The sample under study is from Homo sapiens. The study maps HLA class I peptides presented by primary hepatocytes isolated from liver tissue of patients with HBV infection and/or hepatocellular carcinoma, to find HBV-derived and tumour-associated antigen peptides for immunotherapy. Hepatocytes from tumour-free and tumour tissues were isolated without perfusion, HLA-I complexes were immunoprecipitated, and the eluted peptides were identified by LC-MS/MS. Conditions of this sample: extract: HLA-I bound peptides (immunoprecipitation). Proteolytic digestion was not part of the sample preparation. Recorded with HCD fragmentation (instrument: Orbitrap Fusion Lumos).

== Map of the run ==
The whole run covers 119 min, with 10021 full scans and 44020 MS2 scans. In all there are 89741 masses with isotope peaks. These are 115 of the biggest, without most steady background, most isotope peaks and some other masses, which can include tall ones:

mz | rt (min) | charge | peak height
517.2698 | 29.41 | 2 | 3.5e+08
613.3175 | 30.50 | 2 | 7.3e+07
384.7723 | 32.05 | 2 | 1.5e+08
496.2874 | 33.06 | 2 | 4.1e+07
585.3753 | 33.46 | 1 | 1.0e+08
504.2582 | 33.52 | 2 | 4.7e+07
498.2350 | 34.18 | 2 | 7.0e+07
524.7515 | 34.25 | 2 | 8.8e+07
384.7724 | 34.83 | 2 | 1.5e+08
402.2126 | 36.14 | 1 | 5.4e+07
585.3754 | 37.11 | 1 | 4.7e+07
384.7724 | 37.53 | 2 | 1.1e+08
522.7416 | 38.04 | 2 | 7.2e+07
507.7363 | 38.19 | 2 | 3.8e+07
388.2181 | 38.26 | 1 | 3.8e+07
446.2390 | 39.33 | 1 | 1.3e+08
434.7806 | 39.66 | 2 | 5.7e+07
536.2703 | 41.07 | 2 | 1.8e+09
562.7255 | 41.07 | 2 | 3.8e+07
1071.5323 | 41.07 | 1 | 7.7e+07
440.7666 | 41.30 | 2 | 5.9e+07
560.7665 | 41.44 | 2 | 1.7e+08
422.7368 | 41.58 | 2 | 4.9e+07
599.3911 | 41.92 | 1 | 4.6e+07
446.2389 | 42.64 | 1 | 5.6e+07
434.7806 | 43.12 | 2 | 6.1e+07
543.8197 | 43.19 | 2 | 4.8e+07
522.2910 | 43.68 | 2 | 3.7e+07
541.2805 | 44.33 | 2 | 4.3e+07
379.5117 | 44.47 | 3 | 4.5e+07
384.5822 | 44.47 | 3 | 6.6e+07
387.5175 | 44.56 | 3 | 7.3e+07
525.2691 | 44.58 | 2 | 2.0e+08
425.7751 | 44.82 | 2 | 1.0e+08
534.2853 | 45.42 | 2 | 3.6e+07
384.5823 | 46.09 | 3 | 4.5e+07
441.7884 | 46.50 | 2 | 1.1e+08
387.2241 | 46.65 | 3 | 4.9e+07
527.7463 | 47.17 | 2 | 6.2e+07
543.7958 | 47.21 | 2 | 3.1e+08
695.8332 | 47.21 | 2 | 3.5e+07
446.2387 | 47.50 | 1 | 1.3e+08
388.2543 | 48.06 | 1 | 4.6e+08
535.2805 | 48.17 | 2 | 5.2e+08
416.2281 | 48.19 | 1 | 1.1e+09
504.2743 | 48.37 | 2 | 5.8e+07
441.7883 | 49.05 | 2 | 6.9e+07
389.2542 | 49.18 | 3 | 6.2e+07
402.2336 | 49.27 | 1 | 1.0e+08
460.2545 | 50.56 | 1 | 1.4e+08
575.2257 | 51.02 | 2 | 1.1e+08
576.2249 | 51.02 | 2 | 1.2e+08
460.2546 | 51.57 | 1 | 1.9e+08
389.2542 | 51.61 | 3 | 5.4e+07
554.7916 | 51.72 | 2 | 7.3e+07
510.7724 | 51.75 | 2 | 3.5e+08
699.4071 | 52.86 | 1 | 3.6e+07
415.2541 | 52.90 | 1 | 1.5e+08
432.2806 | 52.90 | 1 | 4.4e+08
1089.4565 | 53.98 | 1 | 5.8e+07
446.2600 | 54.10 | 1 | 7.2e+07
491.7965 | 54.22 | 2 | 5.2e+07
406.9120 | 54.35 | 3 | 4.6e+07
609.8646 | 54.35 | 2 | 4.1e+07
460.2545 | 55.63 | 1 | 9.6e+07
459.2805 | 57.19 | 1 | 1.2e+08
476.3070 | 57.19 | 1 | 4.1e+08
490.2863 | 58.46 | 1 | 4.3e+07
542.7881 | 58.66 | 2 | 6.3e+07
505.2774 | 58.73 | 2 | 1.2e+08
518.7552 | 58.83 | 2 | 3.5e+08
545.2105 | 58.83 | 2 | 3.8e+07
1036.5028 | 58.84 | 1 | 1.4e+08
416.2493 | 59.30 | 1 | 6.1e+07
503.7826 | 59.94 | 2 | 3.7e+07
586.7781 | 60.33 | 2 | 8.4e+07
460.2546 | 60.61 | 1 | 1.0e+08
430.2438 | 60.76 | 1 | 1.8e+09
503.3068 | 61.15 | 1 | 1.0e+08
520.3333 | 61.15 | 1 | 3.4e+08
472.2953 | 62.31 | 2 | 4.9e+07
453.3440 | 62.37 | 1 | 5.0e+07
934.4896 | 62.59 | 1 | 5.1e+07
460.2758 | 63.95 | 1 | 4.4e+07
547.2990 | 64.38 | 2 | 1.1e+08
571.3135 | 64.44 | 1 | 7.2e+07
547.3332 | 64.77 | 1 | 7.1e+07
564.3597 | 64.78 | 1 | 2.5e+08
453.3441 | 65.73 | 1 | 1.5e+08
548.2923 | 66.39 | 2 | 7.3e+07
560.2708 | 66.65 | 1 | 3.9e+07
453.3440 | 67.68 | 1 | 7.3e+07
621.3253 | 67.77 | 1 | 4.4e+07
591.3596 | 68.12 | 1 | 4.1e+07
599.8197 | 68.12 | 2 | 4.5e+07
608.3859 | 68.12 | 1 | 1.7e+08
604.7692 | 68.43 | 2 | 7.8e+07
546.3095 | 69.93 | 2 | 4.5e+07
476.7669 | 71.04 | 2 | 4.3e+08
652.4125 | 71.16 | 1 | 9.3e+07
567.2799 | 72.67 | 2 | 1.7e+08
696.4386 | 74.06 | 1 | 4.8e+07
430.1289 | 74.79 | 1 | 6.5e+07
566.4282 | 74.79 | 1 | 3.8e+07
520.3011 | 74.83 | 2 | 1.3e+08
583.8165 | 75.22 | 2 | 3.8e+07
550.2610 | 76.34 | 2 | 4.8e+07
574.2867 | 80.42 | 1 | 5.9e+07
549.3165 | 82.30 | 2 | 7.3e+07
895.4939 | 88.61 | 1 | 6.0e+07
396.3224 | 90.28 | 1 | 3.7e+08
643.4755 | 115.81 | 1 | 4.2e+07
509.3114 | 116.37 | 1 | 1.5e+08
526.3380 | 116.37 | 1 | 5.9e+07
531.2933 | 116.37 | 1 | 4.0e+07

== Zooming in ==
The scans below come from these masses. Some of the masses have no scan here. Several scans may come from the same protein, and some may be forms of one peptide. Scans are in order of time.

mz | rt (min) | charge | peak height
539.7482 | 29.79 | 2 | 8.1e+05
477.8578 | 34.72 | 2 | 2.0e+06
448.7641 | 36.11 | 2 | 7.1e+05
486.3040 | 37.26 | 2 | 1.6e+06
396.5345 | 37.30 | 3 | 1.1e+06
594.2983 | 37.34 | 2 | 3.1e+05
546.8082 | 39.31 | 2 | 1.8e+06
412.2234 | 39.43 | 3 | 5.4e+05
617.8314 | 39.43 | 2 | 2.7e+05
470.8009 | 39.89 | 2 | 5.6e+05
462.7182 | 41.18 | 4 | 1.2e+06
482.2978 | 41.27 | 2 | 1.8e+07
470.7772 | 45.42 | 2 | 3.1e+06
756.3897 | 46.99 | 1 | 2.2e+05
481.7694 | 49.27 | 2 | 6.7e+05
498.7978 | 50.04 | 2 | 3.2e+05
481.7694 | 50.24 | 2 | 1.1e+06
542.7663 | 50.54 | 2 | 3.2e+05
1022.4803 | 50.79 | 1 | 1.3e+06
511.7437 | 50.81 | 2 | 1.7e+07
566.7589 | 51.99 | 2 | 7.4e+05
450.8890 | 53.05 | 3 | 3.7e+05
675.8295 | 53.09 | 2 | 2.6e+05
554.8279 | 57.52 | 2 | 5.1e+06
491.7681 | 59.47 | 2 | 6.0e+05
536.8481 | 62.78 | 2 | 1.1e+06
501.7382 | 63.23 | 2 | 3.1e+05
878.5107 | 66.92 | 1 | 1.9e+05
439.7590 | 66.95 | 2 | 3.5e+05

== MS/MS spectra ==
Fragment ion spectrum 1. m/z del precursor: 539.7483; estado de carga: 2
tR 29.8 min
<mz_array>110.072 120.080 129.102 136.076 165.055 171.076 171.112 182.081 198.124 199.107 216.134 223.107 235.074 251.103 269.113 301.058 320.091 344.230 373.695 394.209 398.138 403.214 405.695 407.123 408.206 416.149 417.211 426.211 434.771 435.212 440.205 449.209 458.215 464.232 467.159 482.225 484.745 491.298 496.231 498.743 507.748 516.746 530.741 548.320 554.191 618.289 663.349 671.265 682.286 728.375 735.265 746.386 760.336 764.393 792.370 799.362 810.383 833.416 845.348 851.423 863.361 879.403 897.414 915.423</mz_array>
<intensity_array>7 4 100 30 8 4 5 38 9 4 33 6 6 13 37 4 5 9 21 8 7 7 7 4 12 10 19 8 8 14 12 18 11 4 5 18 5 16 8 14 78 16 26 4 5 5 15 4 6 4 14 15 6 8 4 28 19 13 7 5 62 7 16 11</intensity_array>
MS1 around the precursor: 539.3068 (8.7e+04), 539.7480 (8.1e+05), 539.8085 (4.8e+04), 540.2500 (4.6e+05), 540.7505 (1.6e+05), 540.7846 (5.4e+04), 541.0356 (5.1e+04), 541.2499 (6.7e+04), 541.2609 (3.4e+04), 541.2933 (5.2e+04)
Best candidate: SKKFGDM[+15.9949]SY - very high, 99%
From: Tumor protein D53 (TPD52L1, Q16890)
Peak annotations: immonium F at 120.08 | immonium Y at 136.08 | y1 at 182.08 | b2-H2O at 198.12 | b2-NH3 at 199.11 | b2 at 216.13 | int M[+15.9949]S at 235.07 | y2-H2O at 251.10 | y2 at 269.11 | int GDM[+15.9949] at 320.09 | b3 at 344.23 | y3-H2O at 398.14 | b7^2 at 405.70 | int GDM[+15.9949]S at 407.12 | y3 at 416.15 | b8-H2O^2 at 440.21 | b8^2 at 449.21 | y8-CH4SO^2 at 464.23 | int FGDM[+15.9949] at 467.16 | b4 at 491.30 | y8^2 at 496.23 | precursor-CH4SO^2 at 507.75 | precursor-H2O^2 at 530.74 | b5 at 548.32 | b6 at 663.35 | y6-CH4SO at 671.27 | y6 at 735.27 | b7-CH4SO at 746.39 | b7-H2O at 792.37 | y7-CH4SO at 799.36 | b7 at 810.38 | b8-CH4SO at 833.42 | y7-H2O at 845.35 | y7 at 863.36 | b8-H2O at 879.40 | b8 at 897.41

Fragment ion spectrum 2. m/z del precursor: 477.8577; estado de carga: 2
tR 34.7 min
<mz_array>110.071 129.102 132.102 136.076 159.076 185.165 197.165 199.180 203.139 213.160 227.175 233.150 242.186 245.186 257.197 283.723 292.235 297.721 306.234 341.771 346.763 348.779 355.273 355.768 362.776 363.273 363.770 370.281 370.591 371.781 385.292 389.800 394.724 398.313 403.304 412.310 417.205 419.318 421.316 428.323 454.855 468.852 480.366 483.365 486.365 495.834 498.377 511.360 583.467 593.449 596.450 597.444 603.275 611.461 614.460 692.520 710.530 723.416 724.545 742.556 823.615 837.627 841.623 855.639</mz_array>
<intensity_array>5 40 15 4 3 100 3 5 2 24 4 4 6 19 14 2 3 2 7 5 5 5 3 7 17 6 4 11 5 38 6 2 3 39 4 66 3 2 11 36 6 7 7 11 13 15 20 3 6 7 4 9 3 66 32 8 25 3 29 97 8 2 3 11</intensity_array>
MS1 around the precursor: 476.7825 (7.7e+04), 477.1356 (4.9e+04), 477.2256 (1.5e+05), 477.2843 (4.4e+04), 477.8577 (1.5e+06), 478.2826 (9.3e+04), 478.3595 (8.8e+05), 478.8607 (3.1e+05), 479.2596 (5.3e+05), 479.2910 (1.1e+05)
Best candidate: VIKKKIIL - very high, 99%
From: TPR and ankyrin repeat-containing protein 1 (TRANK1, O15050)
Peak annotations: y1 at 132.10 | a2 at 185.17 | b2 at 213.16 | y2-H2O at 227.18 | int IK at 242.19 | y2 at 245.19 | int KK at 257.20 | b6-H2O^2 at 346.76 | int KII at 355.27 | b6^2 at 355.77 | int IKK at 370.28 | y6^2 at 371.78 | int KKK at 385.29 | b7-H2O^2 at 403.30 | b7^2 at 412.31 | y7^2 at 428.32 | precursor-H2O^2 at 468.85 | int KKII at 483.37 | y4 at 486.37 | int IKKK at 498.38 | b5 at 597.44 | y5 at 614.46 | b6-H2O at 692.52 | b6 at 710.53 | y6 at 742.56 | b7 at 823.62 | y7 at 855.64

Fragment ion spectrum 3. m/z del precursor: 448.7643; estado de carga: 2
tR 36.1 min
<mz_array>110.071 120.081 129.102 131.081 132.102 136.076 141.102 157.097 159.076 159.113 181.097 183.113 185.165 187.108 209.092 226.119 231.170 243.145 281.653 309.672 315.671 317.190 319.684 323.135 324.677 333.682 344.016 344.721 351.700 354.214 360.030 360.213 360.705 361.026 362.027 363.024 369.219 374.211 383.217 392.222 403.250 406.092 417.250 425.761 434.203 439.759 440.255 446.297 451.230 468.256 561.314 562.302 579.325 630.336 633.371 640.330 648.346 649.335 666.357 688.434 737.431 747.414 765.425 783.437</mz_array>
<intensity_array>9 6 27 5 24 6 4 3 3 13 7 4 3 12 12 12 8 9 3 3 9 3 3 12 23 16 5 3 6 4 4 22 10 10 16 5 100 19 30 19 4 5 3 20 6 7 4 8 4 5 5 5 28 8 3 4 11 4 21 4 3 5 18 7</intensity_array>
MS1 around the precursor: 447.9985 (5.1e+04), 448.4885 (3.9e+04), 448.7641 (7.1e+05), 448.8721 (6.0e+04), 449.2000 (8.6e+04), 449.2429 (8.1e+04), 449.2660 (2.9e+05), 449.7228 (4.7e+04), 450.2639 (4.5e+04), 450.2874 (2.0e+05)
Best candidate: [-17.0265]-QPNKKSVL - very high, 99%
From: Glucose 1,6-bisphosphate synthase (PGM2L1, Q6PCE3)
Peak annotations: y1 at 132.10 | int SV-CO at 159.11 | a2 at 181.10 | int SV at 187.11 | b2 at 209.09 | b4^2 at 226.12 | y2 at 231.17 | int NK at 243.15 | b5-NH3^2 at 281.65 | b3 at 323.14 | b6-H2O^2 at 324.68 | b6^2 at 333.68 | y6^2 at 344.72 | b7-H2O^2 at 374.21 | b7^2 at 383.22 | b4-NH3 at 434.20 | precursor-H2O^2 at 439.76 | precursor-NH3^2 at 440.26 | y4 at 446.30 | b4 at 451.23 | b5-H2O at 561.31 | b5-NH3 at 562.30 | b5 at 579.33 | b6-H2O at 648.35 | b6-NH3 at 649.34 | b6 at 666.36 | y6 at 688.43 | a7 at 737.43 | b7-H2O at 747.41 | b7 at 765.43

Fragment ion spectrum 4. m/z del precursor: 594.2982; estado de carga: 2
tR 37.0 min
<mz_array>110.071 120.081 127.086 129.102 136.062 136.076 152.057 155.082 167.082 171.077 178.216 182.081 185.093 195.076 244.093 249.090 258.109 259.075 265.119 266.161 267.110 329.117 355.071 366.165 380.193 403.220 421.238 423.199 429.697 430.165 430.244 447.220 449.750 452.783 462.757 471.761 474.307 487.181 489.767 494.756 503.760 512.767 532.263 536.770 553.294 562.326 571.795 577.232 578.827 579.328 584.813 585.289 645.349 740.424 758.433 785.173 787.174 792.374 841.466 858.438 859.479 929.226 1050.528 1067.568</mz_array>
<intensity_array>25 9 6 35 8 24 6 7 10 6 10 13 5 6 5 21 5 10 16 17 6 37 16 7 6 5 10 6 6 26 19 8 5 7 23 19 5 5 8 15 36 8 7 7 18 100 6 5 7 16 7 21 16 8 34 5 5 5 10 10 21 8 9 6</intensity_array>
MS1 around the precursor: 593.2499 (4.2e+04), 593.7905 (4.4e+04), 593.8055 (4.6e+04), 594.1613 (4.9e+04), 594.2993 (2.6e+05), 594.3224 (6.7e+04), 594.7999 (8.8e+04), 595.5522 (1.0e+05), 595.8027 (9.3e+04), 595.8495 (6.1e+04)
Best candidate: HKHELLTM[+15.9949]Y - very high, 99%
From: Ferroportin (SLC40A1, Q9NP59)
Peak annotations: immonium H at 110.07 | immonium Y at 136.08 | y1 at 182.08 | int TM[+15.9949] at 249.09 | y2-CH4SO at 265.12 | b2 at 266.16 | int HE at 267.11 | y2 at 329.12 | y3-CH4SO at 366.17 | int HEL at 380.19 | b3 at 403.22 | b7-H2O^2 at 421.24 | y3 at 430.17 | b7^2 at 430.24 | b8-H2O^2 at 494.76 | b8^2 at 503.76 | b4 at 532.26 | precursor-H2O^2 at 585.29 | b5 at 645.35 | b6-H2O at 740.42 | b6 at 758.43 | b7-H2O at 841.47 | y7-CH4SO at 858.44 | b7 at 859.48 | y8 at 1050.53

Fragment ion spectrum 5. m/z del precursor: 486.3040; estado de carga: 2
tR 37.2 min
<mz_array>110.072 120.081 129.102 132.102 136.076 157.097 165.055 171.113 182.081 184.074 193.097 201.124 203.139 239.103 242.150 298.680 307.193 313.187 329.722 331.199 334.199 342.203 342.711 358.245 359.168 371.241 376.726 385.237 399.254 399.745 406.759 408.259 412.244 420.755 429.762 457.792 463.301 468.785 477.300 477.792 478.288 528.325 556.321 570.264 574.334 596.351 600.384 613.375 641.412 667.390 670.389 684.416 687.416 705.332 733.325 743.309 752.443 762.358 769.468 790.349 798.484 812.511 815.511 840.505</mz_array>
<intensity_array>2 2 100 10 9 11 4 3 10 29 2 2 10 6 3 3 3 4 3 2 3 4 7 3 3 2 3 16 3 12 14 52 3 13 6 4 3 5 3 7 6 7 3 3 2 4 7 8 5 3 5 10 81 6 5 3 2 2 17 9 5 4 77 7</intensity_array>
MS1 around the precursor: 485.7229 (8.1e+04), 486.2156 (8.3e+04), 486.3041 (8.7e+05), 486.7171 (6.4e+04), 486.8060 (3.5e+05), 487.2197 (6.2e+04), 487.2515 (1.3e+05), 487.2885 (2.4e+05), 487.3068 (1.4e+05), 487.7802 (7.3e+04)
Best candidate: GVKSRIQAL - very high, 99%
From: Rho GTPase-activating protein 7 (DLC1, Q96QB1)
Peak annotations: a2 at 129.10 | y1 at 132.10 | b2 at 157.10 | y2 at 203.14 | int IQ at 242.15 | y3-H2O at 313.19 | y3 at 331.20 | b7-NH3^2 at 376.73 | b7^2 at 385.24 | y7-H2O^2 at 399.25 | y7-NH3^2 at 399.75 | y7^2 at 408.26 | b8-NH3^2 at 412.24 | b8^2 at 420.76 | y8^2 at 457.79 | precursor-H2O^2 at 477.30 | precursor-NH3^2 at 477.79 | b5 at 528.33 | y5 at 600.38 | b6 at 641.41 | y6-NH3 at 670.39 | y6 at 687.42 | b7-NH3 at 752.44 | b7 at 769.47 | y7-NH3 at 798.48 | a8 at 812.51 | y7 at 815.51 | b8 at 840.51

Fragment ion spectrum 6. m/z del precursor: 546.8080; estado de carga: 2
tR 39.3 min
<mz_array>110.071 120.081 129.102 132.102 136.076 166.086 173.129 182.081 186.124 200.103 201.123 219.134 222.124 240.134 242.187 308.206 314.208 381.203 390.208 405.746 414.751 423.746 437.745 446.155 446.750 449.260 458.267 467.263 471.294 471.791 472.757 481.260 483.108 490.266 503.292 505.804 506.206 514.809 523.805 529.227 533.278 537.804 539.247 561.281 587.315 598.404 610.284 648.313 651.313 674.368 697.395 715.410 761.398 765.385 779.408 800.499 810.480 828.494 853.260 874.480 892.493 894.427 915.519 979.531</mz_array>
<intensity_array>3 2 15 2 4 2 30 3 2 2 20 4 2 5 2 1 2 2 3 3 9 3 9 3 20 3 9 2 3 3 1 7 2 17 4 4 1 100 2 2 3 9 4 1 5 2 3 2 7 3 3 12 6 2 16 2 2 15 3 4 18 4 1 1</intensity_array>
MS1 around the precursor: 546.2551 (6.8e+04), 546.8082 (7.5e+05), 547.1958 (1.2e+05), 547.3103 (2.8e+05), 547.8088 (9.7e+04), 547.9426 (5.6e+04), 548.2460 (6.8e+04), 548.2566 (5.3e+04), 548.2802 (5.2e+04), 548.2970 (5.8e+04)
Best candidate: SLLKRM[+15.9949]ESL - very high, 99%
From: Rho GTPase-activating protein 7 (DLC1, Q96QB1)
Peak annotations: y1 at 132.10 | a2 at 173.13 | b2 at 201.12 | y2 at 219.13 | b3 at 314.21 | y6-H2O^2 at 381.20 | y6^2 at 390.21 | y7-CH4SO^2 at 414.75 | b7^2 at 437.75 | y7^2 at 446.75 | y8-CH4SO^2 at 471.29 | y8-CH4SO^2 isotope at 471.79 | b8^2 at 481.26 | y8^2 at 503.29 | precursor-CH4SO^2 at 514.81 | precursor-H2O^2 at 537.80 | int KRM[+15.9949]E at 561.28 | y5-CH4SO at 587.32 | b5 at 598.40 | y5 at 651.31 | y6-CH4SO at 715.41 | y6-H2O at 761.40 | y6 at 779.41 | b7-CH4SO at 810.48 | y7-CH4SO at 828.49 | b7 at 874.48 | y7 at 892.49

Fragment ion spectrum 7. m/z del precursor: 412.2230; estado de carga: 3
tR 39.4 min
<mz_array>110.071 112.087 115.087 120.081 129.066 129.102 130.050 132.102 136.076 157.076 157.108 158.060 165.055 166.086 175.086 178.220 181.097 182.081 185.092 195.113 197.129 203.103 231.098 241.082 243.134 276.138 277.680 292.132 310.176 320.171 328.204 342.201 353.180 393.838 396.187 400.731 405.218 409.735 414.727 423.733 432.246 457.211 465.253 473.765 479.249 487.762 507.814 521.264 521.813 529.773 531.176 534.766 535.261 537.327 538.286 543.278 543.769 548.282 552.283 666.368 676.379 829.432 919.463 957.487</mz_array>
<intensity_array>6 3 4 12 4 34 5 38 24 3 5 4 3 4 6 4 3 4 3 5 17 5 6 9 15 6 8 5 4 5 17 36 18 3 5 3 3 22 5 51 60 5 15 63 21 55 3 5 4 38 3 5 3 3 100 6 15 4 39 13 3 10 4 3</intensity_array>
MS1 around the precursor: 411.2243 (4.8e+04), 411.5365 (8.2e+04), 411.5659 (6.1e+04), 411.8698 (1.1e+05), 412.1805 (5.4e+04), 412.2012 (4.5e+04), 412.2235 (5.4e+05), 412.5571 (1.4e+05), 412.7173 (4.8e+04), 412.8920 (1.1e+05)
Best candidate: RQLREYQEL - very high, 99%
From: Keratin, type II cytoskeletal 8 (KRT8, P05787) (or a close relative)
Peak annotations: immonium R-NH3 at 112.09 | y1 at 132.10 | immonium Y at 136.08 | y2-H2O at 243.13 | b4^2 at 277.68 | b5^2 at 342.20 | b6-H2O^2 at 414.73 | b6^2 at 423.73 | b7-NH3^2 at 479.25 | b7^2 at 487.76 | b4-NH3 at 537.33 | b8-H2O^2 at 543.28 | b8-NH3^2 at 543.77 | b8^2 at 552.28 | b5-NH3 at 666.37 | b6-NH3 at 829.43 | b7-NH3 at 957.49

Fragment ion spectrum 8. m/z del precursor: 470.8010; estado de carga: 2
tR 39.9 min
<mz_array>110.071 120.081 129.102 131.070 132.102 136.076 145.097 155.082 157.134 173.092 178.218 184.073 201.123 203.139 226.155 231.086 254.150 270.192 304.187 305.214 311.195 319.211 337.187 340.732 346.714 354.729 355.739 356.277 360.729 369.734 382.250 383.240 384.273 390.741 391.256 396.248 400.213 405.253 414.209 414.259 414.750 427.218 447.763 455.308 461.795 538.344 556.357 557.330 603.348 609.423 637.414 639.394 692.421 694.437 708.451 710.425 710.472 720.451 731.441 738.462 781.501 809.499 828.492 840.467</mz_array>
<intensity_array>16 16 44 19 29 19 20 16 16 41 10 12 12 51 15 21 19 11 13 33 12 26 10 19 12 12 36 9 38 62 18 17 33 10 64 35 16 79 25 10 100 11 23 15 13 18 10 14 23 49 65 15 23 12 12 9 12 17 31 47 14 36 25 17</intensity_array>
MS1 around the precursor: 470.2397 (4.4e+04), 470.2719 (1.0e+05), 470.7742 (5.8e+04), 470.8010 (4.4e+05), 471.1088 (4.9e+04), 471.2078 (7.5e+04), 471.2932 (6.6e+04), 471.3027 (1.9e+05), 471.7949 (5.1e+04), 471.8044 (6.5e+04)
Best candidate: RKVPGVTAI - very high, 99%
From: RNA-binding protein FXR1 (FXR1, P51114) (or a close relative)
Peak annotations: y1 at 132.10 | y2 at 203.14 | int VPG at 254.15 | y3 at 304.19 | b6^2 at 319.21 | a3 at 356.28 | b7-H2O^2 at 360.73 | b7^2 at 369.73 | b3 at 384.27 | b8-H2O^2 at 396.25 | b8^2 at 405.25 | precursor-H2O^2 at 461.80 | b5 at 538.34 | y6 at 557.33 | a6 at 609.42 | b6 at 637.41 | a7 at 710.47 | b7-H2O at 720.45 | b7 at 738.46 | a8 at 781.50 | b8 at 809.50

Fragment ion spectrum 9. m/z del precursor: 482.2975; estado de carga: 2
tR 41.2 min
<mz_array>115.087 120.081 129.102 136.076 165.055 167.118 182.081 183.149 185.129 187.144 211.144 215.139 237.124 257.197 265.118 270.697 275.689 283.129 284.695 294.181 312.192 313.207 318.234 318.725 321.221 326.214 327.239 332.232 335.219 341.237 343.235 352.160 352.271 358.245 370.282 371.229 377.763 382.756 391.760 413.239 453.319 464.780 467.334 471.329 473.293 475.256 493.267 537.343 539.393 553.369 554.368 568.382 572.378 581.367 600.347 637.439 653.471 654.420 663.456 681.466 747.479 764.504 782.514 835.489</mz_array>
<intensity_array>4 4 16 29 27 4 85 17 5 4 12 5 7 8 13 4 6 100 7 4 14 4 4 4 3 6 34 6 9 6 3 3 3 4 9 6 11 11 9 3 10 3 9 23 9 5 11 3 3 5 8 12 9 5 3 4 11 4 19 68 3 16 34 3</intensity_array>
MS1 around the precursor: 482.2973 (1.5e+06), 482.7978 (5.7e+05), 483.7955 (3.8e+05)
Best candidate: KKLTPITY - very high, 99%
From: Ras-related C3 botulinum toxin substrate 1 (RAC1, P63000)
Peak annotations: immonium Y at 136.08 | y1 at 182.08 | int PI-CO at 183.15 | int LT-CO at 187.14 | int PI at 211.14 | int LT at 215.14 | b2 at 257.20 | y2-H2O at 265.12 | b5-H2O^2 at 275.69 | y2 at 283.13 | b5^2 at 284.70 | int LTP-H2O at 294.18 | int LTP at 312.19 | b6-H2O^2 at 332.23 | b6^2 at 341.24 | int KLT at 343.24 | b3-H2O at 352.27 | b3 at 370.28 | b7-H2O^2 at 382.76 | b7^2 at 391.76 | int TPIT at 413.24 | b4-H2O at 453.32 | b4 at 471.33 | precursor-H2O^2 at 473.29 | y4-H2O at 475.26 | y4 at 493.27 | b5 at 568.38 | a6 at 653.47 | b6-H2O at 663.46 | b6 at 681.47 | b7-H2O at 764.50 | b7 at 782.51 | y7 at 835.49

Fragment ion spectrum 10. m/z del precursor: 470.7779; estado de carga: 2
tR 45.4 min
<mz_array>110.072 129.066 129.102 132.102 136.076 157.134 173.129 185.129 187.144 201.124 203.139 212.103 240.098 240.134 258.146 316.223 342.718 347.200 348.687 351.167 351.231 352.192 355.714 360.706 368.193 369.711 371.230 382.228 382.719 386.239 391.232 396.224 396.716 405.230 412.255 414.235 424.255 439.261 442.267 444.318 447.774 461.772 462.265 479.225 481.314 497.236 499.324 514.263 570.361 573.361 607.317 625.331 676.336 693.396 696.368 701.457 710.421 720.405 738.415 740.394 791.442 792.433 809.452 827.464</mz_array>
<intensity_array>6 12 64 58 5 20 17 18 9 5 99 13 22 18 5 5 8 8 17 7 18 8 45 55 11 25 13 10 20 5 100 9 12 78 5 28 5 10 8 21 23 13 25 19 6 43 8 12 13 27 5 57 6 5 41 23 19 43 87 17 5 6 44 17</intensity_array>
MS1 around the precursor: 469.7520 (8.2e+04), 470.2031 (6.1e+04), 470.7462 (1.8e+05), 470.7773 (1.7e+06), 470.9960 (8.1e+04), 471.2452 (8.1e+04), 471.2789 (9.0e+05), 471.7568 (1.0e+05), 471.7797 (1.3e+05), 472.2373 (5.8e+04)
Best candidate: [-17.0265]-QQKEKIAL - very high, 99%
From: Butyrophilin subfamily 3 member A3 (BTN3A3, O00478)
Peak annotations: y1 at 132.10 | y2-H2O at 185.13 | y2 at 203.14 | a2 at 212.10 | b2 at 240.10 | int KE-H2O at 240.13 | int KE at 258.15 | y3 at 316.22 | y6-NH3^2 at 342.72 | b3-NH3 at 351.17 | y6^2 at 351.23 | b6-H2O^2 at 360.71 | b3 at 368.19 | b6^2 at 369.71 | int EKI at 371.23 | int KEK at 386.24 | b7-H2O^2 at 396.22 | b7-NH3^2 at 396.72 | b7^2 at 405.23 | int EKIA at 442.27 | y4 at 444.32 | precursor-H2O^2 at 461.77 | precursor-NH3^2 at 462.27 | b4-H2O at 479.23 | b4 at 497.24 | int KEKI at 499.32 | y5 at 573.36 | b5-H2O at 607.32 | b5 at 625.33 | y6 at 701.46 | a6 at 710.42 | b6-H2O at 720.41 | b6 at 738.42 | b7-H2O at 791.44 | b7-NH3 at 792.43 | b7 at 809.45

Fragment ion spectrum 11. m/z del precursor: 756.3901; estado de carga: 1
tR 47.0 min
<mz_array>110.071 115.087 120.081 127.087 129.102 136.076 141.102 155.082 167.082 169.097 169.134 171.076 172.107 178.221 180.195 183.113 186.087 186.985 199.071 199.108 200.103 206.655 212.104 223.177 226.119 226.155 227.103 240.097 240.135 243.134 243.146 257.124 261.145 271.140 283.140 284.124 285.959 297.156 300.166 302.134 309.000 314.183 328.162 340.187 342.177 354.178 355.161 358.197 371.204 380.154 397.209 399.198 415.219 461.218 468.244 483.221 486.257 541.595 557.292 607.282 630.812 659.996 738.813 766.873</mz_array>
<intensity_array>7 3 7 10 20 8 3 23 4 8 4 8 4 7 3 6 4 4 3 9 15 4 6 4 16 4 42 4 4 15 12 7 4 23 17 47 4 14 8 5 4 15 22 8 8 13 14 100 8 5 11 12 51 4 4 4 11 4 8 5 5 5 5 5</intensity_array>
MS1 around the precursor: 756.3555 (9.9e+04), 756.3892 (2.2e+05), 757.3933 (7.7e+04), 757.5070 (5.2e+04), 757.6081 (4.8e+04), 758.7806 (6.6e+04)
Best candidate: GAAAAGPEL - very high, 99%
From: Spectrin beta chain, non-erythrocytic 2 (SPTBN2, O15020)
Peak annotations: a3 at 172.11 | b3 at 200.10 | int AGP at 226.12 | y2-H2O at 243.13 | a4 at 243.15 | y2 at 261.15 | b4 at 271.14 | int GPE at 284.12 | int AAGP at 297.16 | a5 at 314.18 | y3-H2O at 340.19 | b5 at 342.18 | int AGPE at 355.16 | y3 at 358.20 | a6 at 371.20 | y4-H2O at 397.21 | b6 at 399.20 | y4 at 415.22 | y5-H2O at 468.24 | y5 at 486.26 | y6 at 557.29 | b8-H2O at 607.28

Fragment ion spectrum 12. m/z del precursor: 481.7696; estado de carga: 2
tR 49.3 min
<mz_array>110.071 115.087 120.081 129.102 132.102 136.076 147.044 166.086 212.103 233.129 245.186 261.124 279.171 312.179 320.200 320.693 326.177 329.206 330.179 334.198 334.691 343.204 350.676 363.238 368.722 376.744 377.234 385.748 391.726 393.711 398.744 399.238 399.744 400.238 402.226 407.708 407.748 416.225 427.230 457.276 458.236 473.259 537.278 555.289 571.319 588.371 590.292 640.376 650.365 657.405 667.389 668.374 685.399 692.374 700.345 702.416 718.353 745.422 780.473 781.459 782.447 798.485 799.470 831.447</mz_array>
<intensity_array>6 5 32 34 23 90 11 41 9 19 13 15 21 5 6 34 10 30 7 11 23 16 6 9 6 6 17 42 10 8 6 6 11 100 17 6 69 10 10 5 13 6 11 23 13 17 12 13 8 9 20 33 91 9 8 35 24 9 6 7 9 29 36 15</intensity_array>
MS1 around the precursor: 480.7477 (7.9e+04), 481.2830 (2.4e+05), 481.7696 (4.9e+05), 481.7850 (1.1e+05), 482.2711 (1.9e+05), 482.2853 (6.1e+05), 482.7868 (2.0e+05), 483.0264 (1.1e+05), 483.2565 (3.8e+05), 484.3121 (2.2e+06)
Best candidate: YPNSKQLL - very high, 99%
From: Nucleolus and neural progenitor protein (NEPRO, Q6NW34)
Peak annotations: y1 at 132.10 | immonium Y at 136.08 | int PN at 212.10 | a2 at 233.13 | y2 at 245.19 | b2 at 261.12 | int NSK at 330.18 | b6-H2O^2 at 350.68 | y7-NH3^2 at 391.73 | y7^2 at 400.24 | b7-NH3^2 at 407.71 | b7^2 at 416.23 | int PNSK at 427.23 | int SKQL at 457.28 | int NSKQ at 458.24 | precursor-NH3^2 at 473.26 | int PNSKQ at 555.29 | y5 at 588.37 | b5 at 590.29 | int PNSKQL at 668.37 | b6-H2O at 700.35 | y6 at 702.42 | b6 at 718.35 | y7-H2O at 781.46 | y7-NH3 at 782.45 | y7 at 799.47

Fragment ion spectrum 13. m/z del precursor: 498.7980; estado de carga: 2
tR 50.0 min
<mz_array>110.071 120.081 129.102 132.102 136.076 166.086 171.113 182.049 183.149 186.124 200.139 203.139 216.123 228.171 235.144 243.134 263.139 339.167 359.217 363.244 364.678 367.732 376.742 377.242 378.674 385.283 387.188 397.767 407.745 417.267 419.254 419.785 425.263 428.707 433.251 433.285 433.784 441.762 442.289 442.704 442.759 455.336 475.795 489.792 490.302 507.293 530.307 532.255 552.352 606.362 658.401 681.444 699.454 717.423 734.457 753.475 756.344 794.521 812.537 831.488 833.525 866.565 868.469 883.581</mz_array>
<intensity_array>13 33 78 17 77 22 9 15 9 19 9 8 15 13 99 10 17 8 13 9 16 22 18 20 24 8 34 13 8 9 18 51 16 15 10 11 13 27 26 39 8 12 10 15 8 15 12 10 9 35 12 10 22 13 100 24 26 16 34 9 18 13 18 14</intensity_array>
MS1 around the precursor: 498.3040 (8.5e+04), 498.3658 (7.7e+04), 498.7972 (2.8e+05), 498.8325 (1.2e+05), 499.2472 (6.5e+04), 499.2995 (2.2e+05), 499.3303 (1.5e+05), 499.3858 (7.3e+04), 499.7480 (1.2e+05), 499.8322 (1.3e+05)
Best candidate: YVKVKVNF - very high, 98%
From: Fermitin family homolog 2 (FERMT2, Q96AC1)
Peak annotations: immonium F at 120.08 | immonium Y at 136.08 | y1 at 166.09 | a2 at 235.14 | b2 at 263.14 | y6-NH3^2 at 359.22 | a3 at 363.24 | y6^2 at 367.73 | b7-NH3^2 at 407.75 | y7^2 at 417.27 | int VKVK at 455.34 | precursor-H2O^2 at 489.79 | b4 at 490.30 | y4 at 507.29 | y5 at 606.36 | b6-H2O at 699.45 | y6-NH3 at 717.42 | y6 at 734.46 | y7 at 833.53

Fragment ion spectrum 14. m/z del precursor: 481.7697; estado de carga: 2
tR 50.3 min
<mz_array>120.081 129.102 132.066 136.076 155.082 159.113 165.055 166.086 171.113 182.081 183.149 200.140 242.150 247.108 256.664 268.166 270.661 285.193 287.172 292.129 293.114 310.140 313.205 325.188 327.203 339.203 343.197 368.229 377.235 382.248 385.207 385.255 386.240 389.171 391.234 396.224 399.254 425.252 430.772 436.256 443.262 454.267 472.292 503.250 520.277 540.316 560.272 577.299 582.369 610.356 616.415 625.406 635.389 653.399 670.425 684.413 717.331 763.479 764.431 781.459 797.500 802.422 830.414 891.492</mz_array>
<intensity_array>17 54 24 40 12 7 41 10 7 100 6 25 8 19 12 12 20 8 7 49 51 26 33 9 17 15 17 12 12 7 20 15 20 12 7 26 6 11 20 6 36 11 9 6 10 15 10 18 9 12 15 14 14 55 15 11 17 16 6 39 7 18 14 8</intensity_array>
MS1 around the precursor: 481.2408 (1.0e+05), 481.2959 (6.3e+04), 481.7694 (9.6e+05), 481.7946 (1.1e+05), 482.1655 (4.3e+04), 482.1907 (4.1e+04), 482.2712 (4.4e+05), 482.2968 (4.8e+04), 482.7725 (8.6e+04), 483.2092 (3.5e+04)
Best candidate: AKSVGPLQY - very high, 99%
From: Vacuolar ATPase assembly protein VMA22 (VMA22, Q96NT0)
Peak annotations: immonium Y at 136.08 | int GP at 155.08 | y1 at 182.08 | b2 at 200.14 | int LQ at 242.15 | int GPL at 268.17 | b6^2 at 270.66 | b3 at 287.17 | y2-H2O at 292.13 | y2-NH3 at 293.11 | y2 at 310.14 | b7^2 at 327.20 | int PLQ at 339.20 | b4-H2O at 368.23 | b4 at 386.24 | b8^2 at 391.23 | int GPLQ at 396.22 | b5-H2O at 425.25 | b5 at 443.26 | y4-NH3 at 503.25 | y4 at 520.28 | b6 at 540.32 | y5-NH3 at 560.27 | y5 at 577.30 | a7 at 625.41 | b7-H2O at 635.39 | b7 at 653.40 | b8-NH3 at 764.43 | b8 at 781.46 | y8 at 891.49

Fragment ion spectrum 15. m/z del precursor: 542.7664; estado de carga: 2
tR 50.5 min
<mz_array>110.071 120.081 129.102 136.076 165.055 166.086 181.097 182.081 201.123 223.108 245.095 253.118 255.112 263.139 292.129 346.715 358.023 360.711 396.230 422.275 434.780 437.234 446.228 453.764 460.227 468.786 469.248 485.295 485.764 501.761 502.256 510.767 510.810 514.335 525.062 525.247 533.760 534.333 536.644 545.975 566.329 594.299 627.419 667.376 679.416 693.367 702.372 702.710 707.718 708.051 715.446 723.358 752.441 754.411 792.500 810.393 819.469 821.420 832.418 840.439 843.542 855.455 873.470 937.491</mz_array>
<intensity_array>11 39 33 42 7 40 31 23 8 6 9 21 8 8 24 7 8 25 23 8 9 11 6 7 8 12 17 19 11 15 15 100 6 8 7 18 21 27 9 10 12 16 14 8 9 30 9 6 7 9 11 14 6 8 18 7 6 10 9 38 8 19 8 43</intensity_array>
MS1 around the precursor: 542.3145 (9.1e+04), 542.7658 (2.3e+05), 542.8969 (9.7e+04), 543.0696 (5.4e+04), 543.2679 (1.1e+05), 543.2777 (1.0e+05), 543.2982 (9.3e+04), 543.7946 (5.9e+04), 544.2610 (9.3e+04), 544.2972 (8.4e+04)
Best candidate: M[+15.9949]PFVRGQSF - very high, 99%
From: Galectin-9 (LGALS9, O00182) (or a close relative)
Peak annotations: immonium F at 120.08 | y1 at 166.09 | b2-CH4SO at 181.10 | b2 at 245.10 | y2 at 253.12 | b8^2 at 460.23 | y8^2 at 469.25 | precursor-CH4SO^2 at 510.77 | precursor-H2O^2 at 533.76 | y5 at 594.30 | y6 at 693.37 | b7 at 832.42 | y7 at 840.44 | y8 at 937.49

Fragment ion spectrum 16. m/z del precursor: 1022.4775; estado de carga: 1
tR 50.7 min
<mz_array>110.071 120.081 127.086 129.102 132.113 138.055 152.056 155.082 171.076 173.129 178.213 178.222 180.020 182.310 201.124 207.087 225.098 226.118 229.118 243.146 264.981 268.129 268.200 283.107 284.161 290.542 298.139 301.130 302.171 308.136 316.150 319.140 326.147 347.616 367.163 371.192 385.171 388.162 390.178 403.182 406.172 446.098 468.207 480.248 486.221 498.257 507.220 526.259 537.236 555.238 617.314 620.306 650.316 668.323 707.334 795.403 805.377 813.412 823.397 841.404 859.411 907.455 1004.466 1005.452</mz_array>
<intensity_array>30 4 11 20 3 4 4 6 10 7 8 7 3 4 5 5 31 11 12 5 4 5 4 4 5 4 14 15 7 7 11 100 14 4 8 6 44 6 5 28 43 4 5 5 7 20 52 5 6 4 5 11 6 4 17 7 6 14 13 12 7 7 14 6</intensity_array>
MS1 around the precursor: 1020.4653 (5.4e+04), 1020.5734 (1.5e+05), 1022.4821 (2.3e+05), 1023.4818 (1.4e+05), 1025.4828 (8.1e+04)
Best candidate: DSISITSHY - very high, 98%
From: Peptidyl-prolyl cis-trans isomerase FKBP9 (FKBP9, O95302)
Peak annotations: immonium H at 110.07 | int SI-CO at 173.13 | int SI at 201.12 | int SH-H2O at 207.09 | int SH at 225.10 | int SIT-H2O at 284.16 | y2-H2O at 301.13 | int SIT at 302.17 | int TSH-H2O at 308.14 | b3 at 316.15 | y2 at 319.14 | int TSH at 326.15 | b4-H2O at 385.17 | y3-H2O at 388.16 | b4 at 403.18 | y3 at 406.17 | b5-H2O at 498.26 | y4 at 507.22 | b6 at 617.31 | y5 at 620.31 | y6 at 707.33 | a8 at 813.41 | b8-H2O at 823.40 | b8 at 841.40 | y8 at 907.46 | precursor-H2O at 1004.47 | precursor-NH3 at 1005.45

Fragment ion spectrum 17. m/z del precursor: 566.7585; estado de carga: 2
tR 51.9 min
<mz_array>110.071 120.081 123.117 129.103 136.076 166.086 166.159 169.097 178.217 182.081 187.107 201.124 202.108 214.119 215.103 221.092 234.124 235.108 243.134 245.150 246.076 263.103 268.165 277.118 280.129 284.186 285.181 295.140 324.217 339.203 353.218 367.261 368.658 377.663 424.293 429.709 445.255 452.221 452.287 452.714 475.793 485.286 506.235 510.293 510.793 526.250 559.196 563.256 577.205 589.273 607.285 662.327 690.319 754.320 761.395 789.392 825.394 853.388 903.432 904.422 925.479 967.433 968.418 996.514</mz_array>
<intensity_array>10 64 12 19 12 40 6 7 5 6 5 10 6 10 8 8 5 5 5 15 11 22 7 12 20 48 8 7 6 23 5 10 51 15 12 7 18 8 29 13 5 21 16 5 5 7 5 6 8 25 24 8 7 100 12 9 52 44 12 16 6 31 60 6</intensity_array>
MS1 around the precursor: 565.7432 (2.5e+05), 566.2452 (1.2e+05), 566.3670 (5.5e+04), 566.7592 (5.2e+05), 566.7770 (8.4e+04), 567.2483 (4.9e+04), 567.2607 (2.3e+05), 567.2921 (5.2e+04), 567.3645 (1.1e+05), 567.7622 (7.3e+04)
Best candidate: RGYETM[+15.9949]VNF - very high, 99%
From: Receptor expression-enhancing protein 3 (REEP3, Q6NUK4)
Peak annotations: immonium F at 120.08 | immonium Y at 136.08 | y1 at 166.09 | int VN at 214.12 | int GY at 221.09 | y2-NH3 at 263.10 | y2 at 280.13 | b5-H2O^2 at 295.14 | b6-H2O^2 at 368.66 | b6^2 at 377.66 | b4 at 506.24 | b5-H2O at 589.27 | b5 at 607.29 | b6-CH4SO at 690.32 | b6 at 754.32 | b7-CH4SO at 789.39 | a7 at 825.39 | b7 at 853.39 | b8-CH4SO at 903.43 | b8 at 967.43

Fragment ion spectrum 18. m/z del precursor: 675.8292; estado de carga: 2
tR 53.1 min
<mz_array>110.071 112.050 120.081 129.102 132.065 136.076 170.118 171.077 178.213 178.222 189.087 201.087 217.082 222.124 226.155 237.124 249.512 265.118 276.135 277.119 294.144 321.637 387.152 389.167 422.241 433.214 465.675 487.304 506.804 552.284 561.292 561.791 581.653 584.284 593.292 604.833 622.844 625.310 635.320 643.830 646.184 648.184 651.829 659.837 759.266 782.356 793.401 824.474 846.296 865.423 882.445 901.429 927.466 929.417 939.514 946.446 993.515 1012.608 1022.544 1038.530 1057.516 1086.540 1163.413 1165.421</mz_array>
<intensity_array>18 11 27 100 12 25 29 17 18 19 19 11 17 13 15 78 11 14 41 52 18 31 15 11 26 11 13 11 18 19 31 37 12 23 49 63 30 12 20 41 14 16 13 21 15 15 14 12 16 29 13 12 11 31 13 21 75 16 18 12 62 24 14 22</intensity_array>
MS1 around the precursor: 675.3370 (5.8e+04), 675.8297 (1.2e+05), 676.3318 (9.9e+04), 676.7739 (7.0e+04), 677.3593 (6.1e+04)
Best candidate: TYM[+15.9949]DRVFKQF - very high, 99%
From: Phospholipase ABHD3 (ABHD3, Q8WU67)
Peak annotations: immonium F at 120.08 | immonium Y at 136.08 | a2 at 237.12 | b2 at 265.12 | y2-H2O at 276.14 | y2-NH3 at 277.12 | y2 at 294.14 | y3 at 422.24 | y4-NH3 at 552.28 | b9-H2O^2 at 584.28 | b9^2 at 593.29 | y9^2 at 625.31 | precursor-CH4SO^2 at 643.83 | b6 at 782.36 | y6 at 824.47 | b7-CH4SO at 865.42 | a7 at 901.43 | b7 at 929.42 | y7 at 939.51 | b8-CH4SO at 993.52 | y8-CH4SO at 1022.54 | b8 at 1057.52 | y8 at 1086.54

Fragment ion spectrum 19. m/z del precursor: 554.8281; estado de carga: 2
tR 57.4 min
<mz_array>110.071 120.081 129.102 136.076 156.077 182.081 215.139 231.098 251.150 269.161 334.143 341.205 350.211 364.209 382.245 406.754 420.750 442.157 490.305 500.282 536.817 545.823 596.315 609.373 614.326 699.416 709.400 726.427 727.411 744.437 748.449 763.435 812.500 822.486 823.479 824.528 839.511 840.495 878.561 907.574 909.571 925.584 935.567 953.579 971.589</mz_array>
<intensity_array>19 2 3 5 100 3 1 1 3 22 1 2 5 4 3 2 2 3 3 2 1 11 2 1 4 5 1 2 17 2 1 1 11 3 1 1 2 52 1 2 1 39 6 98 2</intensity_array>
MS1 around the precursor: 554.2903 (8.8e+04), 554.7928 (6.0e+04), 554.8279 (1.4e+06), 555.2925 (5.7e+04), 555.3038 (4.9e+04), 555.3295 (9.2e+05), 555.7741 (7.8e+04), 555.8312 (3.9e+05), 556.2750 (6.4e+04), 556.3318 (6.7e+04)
Best candidate: ETIRNILLH - very high, 99%
From: 2'-5'-oligoadenylate synthase 2 (OAS2, P29728)
Peak annotations: immonium H at 110.07 | y1 at 156.08 | int TI at 215.14 | b2 at 231.10 | y2-H2O at 251.15 | y2 at 269.16 | b6^2 at 364.21 | y3 at 382.25 | b7^2 at 420.75 | y8^2 at 490.31 | b4 at 500.28 | precursor-H2O^2 at 545.82 | b5-H2O at 596.32 | y5 at 609.37 | b5 at 614.33 | a6 at 699.42 | b6-H2O at 709.40 | b6 at 727.41 | y6-NH3 at 748.45 | a7 at 812.50 | b7-H2O at 822.49 | b7 at 840.50 | y7 at 878.56 | a8 at 925.58 | b8-H2O at 935.57 | b8 at 953.58

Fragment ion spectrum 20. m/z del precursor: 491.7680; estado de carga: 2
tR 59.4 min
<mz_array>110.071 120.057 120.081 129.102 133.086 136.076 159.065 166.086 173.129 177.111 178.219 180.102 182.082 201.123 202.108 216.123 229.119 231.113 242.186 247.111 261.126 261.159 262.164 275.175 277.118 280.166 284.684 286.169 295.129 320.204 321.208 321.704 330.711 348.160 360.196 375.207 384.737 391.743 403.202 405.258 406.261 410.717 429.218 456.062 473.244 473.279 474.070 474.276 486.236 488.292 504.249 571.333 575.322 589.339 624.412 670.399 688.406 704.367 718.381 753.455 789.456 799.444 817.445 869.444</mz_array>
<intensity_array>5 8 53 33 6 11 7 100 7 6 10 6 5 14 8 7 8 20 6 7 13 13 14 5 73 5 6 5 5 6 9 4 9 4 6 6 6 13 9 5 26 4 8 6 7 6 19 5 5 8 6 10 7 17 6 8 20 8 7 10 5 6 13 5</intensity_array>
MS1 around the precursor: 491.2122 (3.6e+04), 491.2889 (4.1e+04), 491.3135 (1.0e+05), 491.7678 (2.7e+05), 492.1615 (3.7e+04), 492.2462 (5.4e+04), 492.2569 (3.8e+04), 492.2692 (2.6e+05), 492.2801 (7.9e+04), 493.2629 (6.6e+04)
Best candidate: IKM[+15.9949]VTVEF - high, 95%
From: Fermitin family homolog 2 (FERMT2, Q96AC1)
Peak annotations: immonium F at 120.08 | y1 at 166.09 | int VT-CO at 173.13 | int VT at 201.12 | int VE at 229.12 | b2 at 242.19 | int M[+15.9949]V at 247.11 | y2-H2O at 277.12 | b5-H2O^2 at 286.17 | y2 at 295.13 | int M[+15.9949]VT at 348.16 | int KM[+15.9949]V at 375.21 | b4 at 488.29 | b5-H2O at 571.33 | b5 at 589.34 | b6-CH4SO at 624.41 | b6-H2O at 670.40 | b6 at 688.41 | b7-CH4SO at 753.46 | a7 at 789.46 | b7-H2O at 799.44 | b7 at 817.45 | y7 at 869.44

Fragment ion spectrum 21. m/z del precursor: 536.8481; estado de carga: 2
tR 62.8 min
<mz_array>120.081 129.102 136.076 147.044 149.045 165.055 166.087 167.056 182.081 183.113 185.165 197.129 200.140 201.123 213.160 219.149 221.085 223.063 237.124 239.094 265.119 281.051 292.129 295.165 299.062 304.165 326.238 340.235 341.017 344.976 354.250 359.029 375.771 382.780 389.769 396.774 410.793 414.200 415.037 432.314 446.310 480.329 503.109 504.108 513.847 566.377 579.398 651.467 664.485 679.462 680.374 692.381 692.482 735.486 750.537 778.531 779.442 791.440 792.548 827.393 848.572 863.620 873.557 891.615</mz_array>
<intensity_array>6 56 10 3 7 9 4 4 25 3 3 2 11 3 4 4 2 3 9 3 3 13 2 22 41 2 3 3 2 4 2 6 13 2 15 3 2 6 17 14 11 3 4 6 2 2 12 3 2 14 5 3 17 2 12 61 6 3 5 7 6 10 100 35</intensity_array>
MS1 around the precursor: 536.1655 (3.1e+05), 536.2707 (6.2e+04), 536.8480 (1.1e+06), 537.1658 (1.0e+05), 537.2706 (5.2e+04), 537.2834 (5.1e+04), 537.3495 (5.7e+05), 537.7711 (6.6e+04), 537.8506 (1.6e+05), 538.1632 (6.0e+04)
Best candidate: AKPRLLVLY - very high, 99%
From: Olfactomedin-like protein 2B (OLFML2B, Q68BL8)
Peak annotations: immonium Y at 136.08 | y1 at 182.08 | b2-NH3 at 183.11 | int LV-CO at 185.17 | b2 at 200.14 | int LV at 213.16 | y2 at 295.17 | b6^2 at 340.24 | b7^2 at 389.77 | b8^2 at 446.31 | int PRLL at 480.33 | b5 at 566.38 | int PRLLV at 579.40 | a6 at 651.47 | b6 at 679.46 | int PRLLVL at 692.48 | a7 at 750.54 | b7 at 778.53 | a8 at 863.62 | y7 at 873.56 | b8 at 891.62

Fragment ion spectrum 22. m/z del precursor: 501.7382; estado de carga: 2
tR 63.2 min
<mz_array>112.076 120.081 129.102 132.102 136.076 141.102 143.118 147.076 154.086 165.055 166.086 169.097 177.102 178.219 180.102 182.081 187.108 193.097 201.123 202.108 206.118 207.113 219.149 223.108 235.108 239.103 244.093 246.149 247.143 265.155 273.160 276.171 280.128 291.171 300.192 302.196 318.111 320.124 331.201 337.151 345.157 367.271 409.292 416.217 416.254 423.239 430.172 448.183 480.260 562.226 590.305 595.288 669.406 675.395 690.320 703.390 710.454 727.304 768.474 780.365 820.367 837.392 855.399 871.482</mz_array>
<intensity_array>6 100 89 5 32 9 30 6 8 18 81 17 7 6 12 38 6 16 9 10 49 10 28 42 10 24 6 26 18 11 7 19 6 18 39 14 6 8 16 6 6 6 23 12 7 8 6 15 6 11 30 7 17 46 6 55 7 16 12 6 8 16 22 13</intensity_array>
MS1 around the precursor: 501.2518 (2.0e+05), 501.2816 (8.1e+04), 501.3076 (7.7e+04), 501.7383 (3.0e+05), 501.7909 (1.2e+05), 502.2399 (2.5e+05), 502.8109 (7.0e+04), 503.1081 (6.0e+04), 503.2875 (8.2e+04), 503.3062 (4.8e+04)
Best candidate: FKFGDQGGF - very high, 99%
From: Nuclear pore complex protein Nup153 (NUP153, P49790)
Peak annotations: immonium F at 120.08 | y1 at 166.09 | y2 at 223.11 | b2 at 276.17 | y3 at 280.13 | int FGD at 320.12 | b3 at 423.24 | int FGDQ at 448.18 | b4 at 480.26 | y6-H2O at 562.23 | b5 at 595.29 | y7 at 727.30 | b7 at 780.37 | b8-NH3 at 820.37 | b8 at 837.39 | y8 at 855.40

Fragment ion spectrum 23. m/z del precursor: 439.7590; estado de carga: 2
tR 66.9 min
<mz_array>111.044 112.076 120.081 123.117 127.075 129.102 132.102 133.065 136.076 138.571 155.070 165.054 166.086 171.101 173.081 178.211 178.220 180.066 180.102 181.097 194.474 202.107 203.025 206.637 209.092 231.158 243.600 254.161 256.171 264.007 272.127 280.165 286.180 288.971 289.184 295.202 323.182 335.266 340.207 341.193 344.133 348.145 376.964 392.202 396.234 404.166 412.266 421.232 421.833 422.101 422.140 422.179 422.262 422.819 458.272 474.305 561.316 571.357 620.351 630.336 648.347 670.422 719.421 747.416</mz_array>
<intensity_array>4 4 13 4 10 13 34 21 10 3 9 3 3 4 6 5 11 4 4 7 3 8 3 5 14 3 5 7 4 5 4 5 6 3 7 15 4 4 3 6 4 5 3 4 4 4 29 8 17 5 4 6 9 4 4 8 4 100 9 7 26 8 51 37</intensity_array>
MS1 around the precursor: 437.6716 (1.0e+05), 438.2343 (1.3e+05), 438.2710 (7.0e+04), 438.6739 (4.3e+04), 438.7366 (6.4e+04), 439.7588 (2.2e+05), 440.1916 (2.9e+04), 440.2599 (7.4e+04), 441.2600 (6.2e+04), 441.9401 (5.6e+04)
Best candidate: [-17.0265]-QPVPRSVL - very high, 99%
From: Interferon-induced 35 kDa protein (IFI35, P80217)
Peak annotations: y1 at 132.10 | a2 at 181.10 | b2 at 209.09 | a3 at 280.17 | y5^2 at 286.18 | int PRS-H2O at 323.18 | int PRS at 341.19 | y4 at 474.31 | b5 at 561.32 | y5 at 571.36 | a6 at 620.35 | b6-H2O at 630.34 | b6 at 648.35 | y6 at 670.42 | a7 at 719.42 | b7 at 747.42

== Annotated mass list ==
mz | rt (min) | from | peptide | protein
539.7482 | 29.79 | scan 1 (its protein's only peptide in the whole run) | SKKFGDM[+15.9949]SY | TPD52L1 (rests on one peptide)
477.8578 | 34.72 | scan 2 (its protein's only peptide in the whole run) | VIKKKIIL | TRANK1 (rests on one peptide)
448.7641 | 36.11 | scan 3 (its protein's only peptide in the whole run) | [-17.0265]-QPNKKSVL | PGM2L1 (rests on one peptide)
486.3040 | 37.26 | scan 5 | GVKSRIQAL | DLC1
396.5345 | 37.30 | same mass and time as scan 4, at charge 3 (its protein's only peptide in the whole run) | HKHELLTM[+15.9949]Y | SLC40A1 (rests on one peptide)
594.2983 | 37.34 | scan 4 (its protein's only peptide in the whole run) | HKHELLTM[+15.9949]Y | SLC40A1 (rests on one peptide)
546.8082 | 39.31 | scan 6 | SLLKRM[+15.9949]ESL | DLC1
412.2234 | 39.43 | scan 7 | RQLREYQEL | KRT8 (or a close relative)
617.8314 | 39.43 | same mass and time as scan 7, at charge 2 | RQLREYQEL | KRT8 (or a close relative)
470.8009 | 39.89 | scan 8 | RKVPGVTAI | FXR1 (or a close relative)
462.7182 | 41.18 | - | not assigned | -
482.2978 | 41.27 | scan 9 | KKLTPITY | RAC1
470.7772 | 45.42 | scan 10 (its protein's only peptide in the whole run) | [-17.0265]-QQKEKIAL | BTN3A3 (rests on one peptide)
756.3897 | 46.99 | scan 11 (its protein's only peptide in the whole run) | GAAAAGPEL | SPTBN2 (rests on one peptide)
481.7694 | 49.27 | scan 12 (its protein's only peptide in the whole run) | YPNSKQLL | NEPRO (rests on one peptide)
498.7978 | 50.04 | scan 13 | YVKVKVNF | FERMT2
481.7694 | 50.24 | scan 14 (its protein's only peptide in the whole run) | AKSVGPLQY | VMA22 (rests on one peptide)
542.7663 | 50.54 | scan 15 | M[+15.9949]PFVRGQSF | LGALS9 (or a close relative)
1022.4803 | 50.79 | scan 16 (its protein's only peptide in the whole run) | DSISITSHY | FKBP9 (rests on one peptide)
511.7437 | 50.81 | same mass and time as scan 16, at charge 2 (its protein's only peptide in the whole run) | DSISITSHY | FKBP9 (rests on one peptide)
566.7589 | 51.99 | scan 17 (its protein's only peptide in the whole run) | RGYETM[+15.9949]VNF | REEP3 (rests on one peptide)
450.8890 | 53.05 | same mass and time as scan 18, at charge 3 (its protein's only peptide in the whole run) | TYM[+15.9949]DRVFKQF | ABHD3 (rests on one peptide)
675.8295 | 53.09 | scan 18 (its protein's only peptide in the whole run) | TYM[+15.9949]DRVFKQF | ABHD3 (rests on one peptide)
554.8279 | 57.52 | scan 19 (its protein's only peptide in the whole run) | ETIRNILLH | OAS2 (rests on one peptide)
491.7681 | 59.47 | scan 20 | IKM[+15.9949]VTVEF | FERMT2
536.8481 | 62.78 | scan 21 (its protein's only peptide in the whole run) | AKPRLLVLY | OLFML2B (rests on one peptide)
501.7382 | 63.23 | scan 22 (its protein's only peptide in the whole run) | FKFGDQGGF | NUP153 (rests on one peptide)
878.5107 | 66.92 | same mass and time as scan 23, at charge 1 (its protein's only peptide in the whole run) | [-17.0265]-QPVPRSVL | IFI35 (rests on one peptide)
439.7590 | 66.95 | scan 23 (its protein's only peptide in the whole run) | [-17.0265]-QPVPRSVL | IFI35 (rests on one peptide)

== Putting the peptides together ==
- Scans 5 and 6: 2 peptides of Rho GTPase-activating protein 7 (DLC1, Q96QB1). These scans cover residues 666-674 and 1117-1125 of its 1528 residues.
- Scans 13 and 20: 2 peptides of Fermitin family homolog 2 (FERMT2, Q96AC1). These scans cover residues 108-115 and 621-628 of its 680 residues.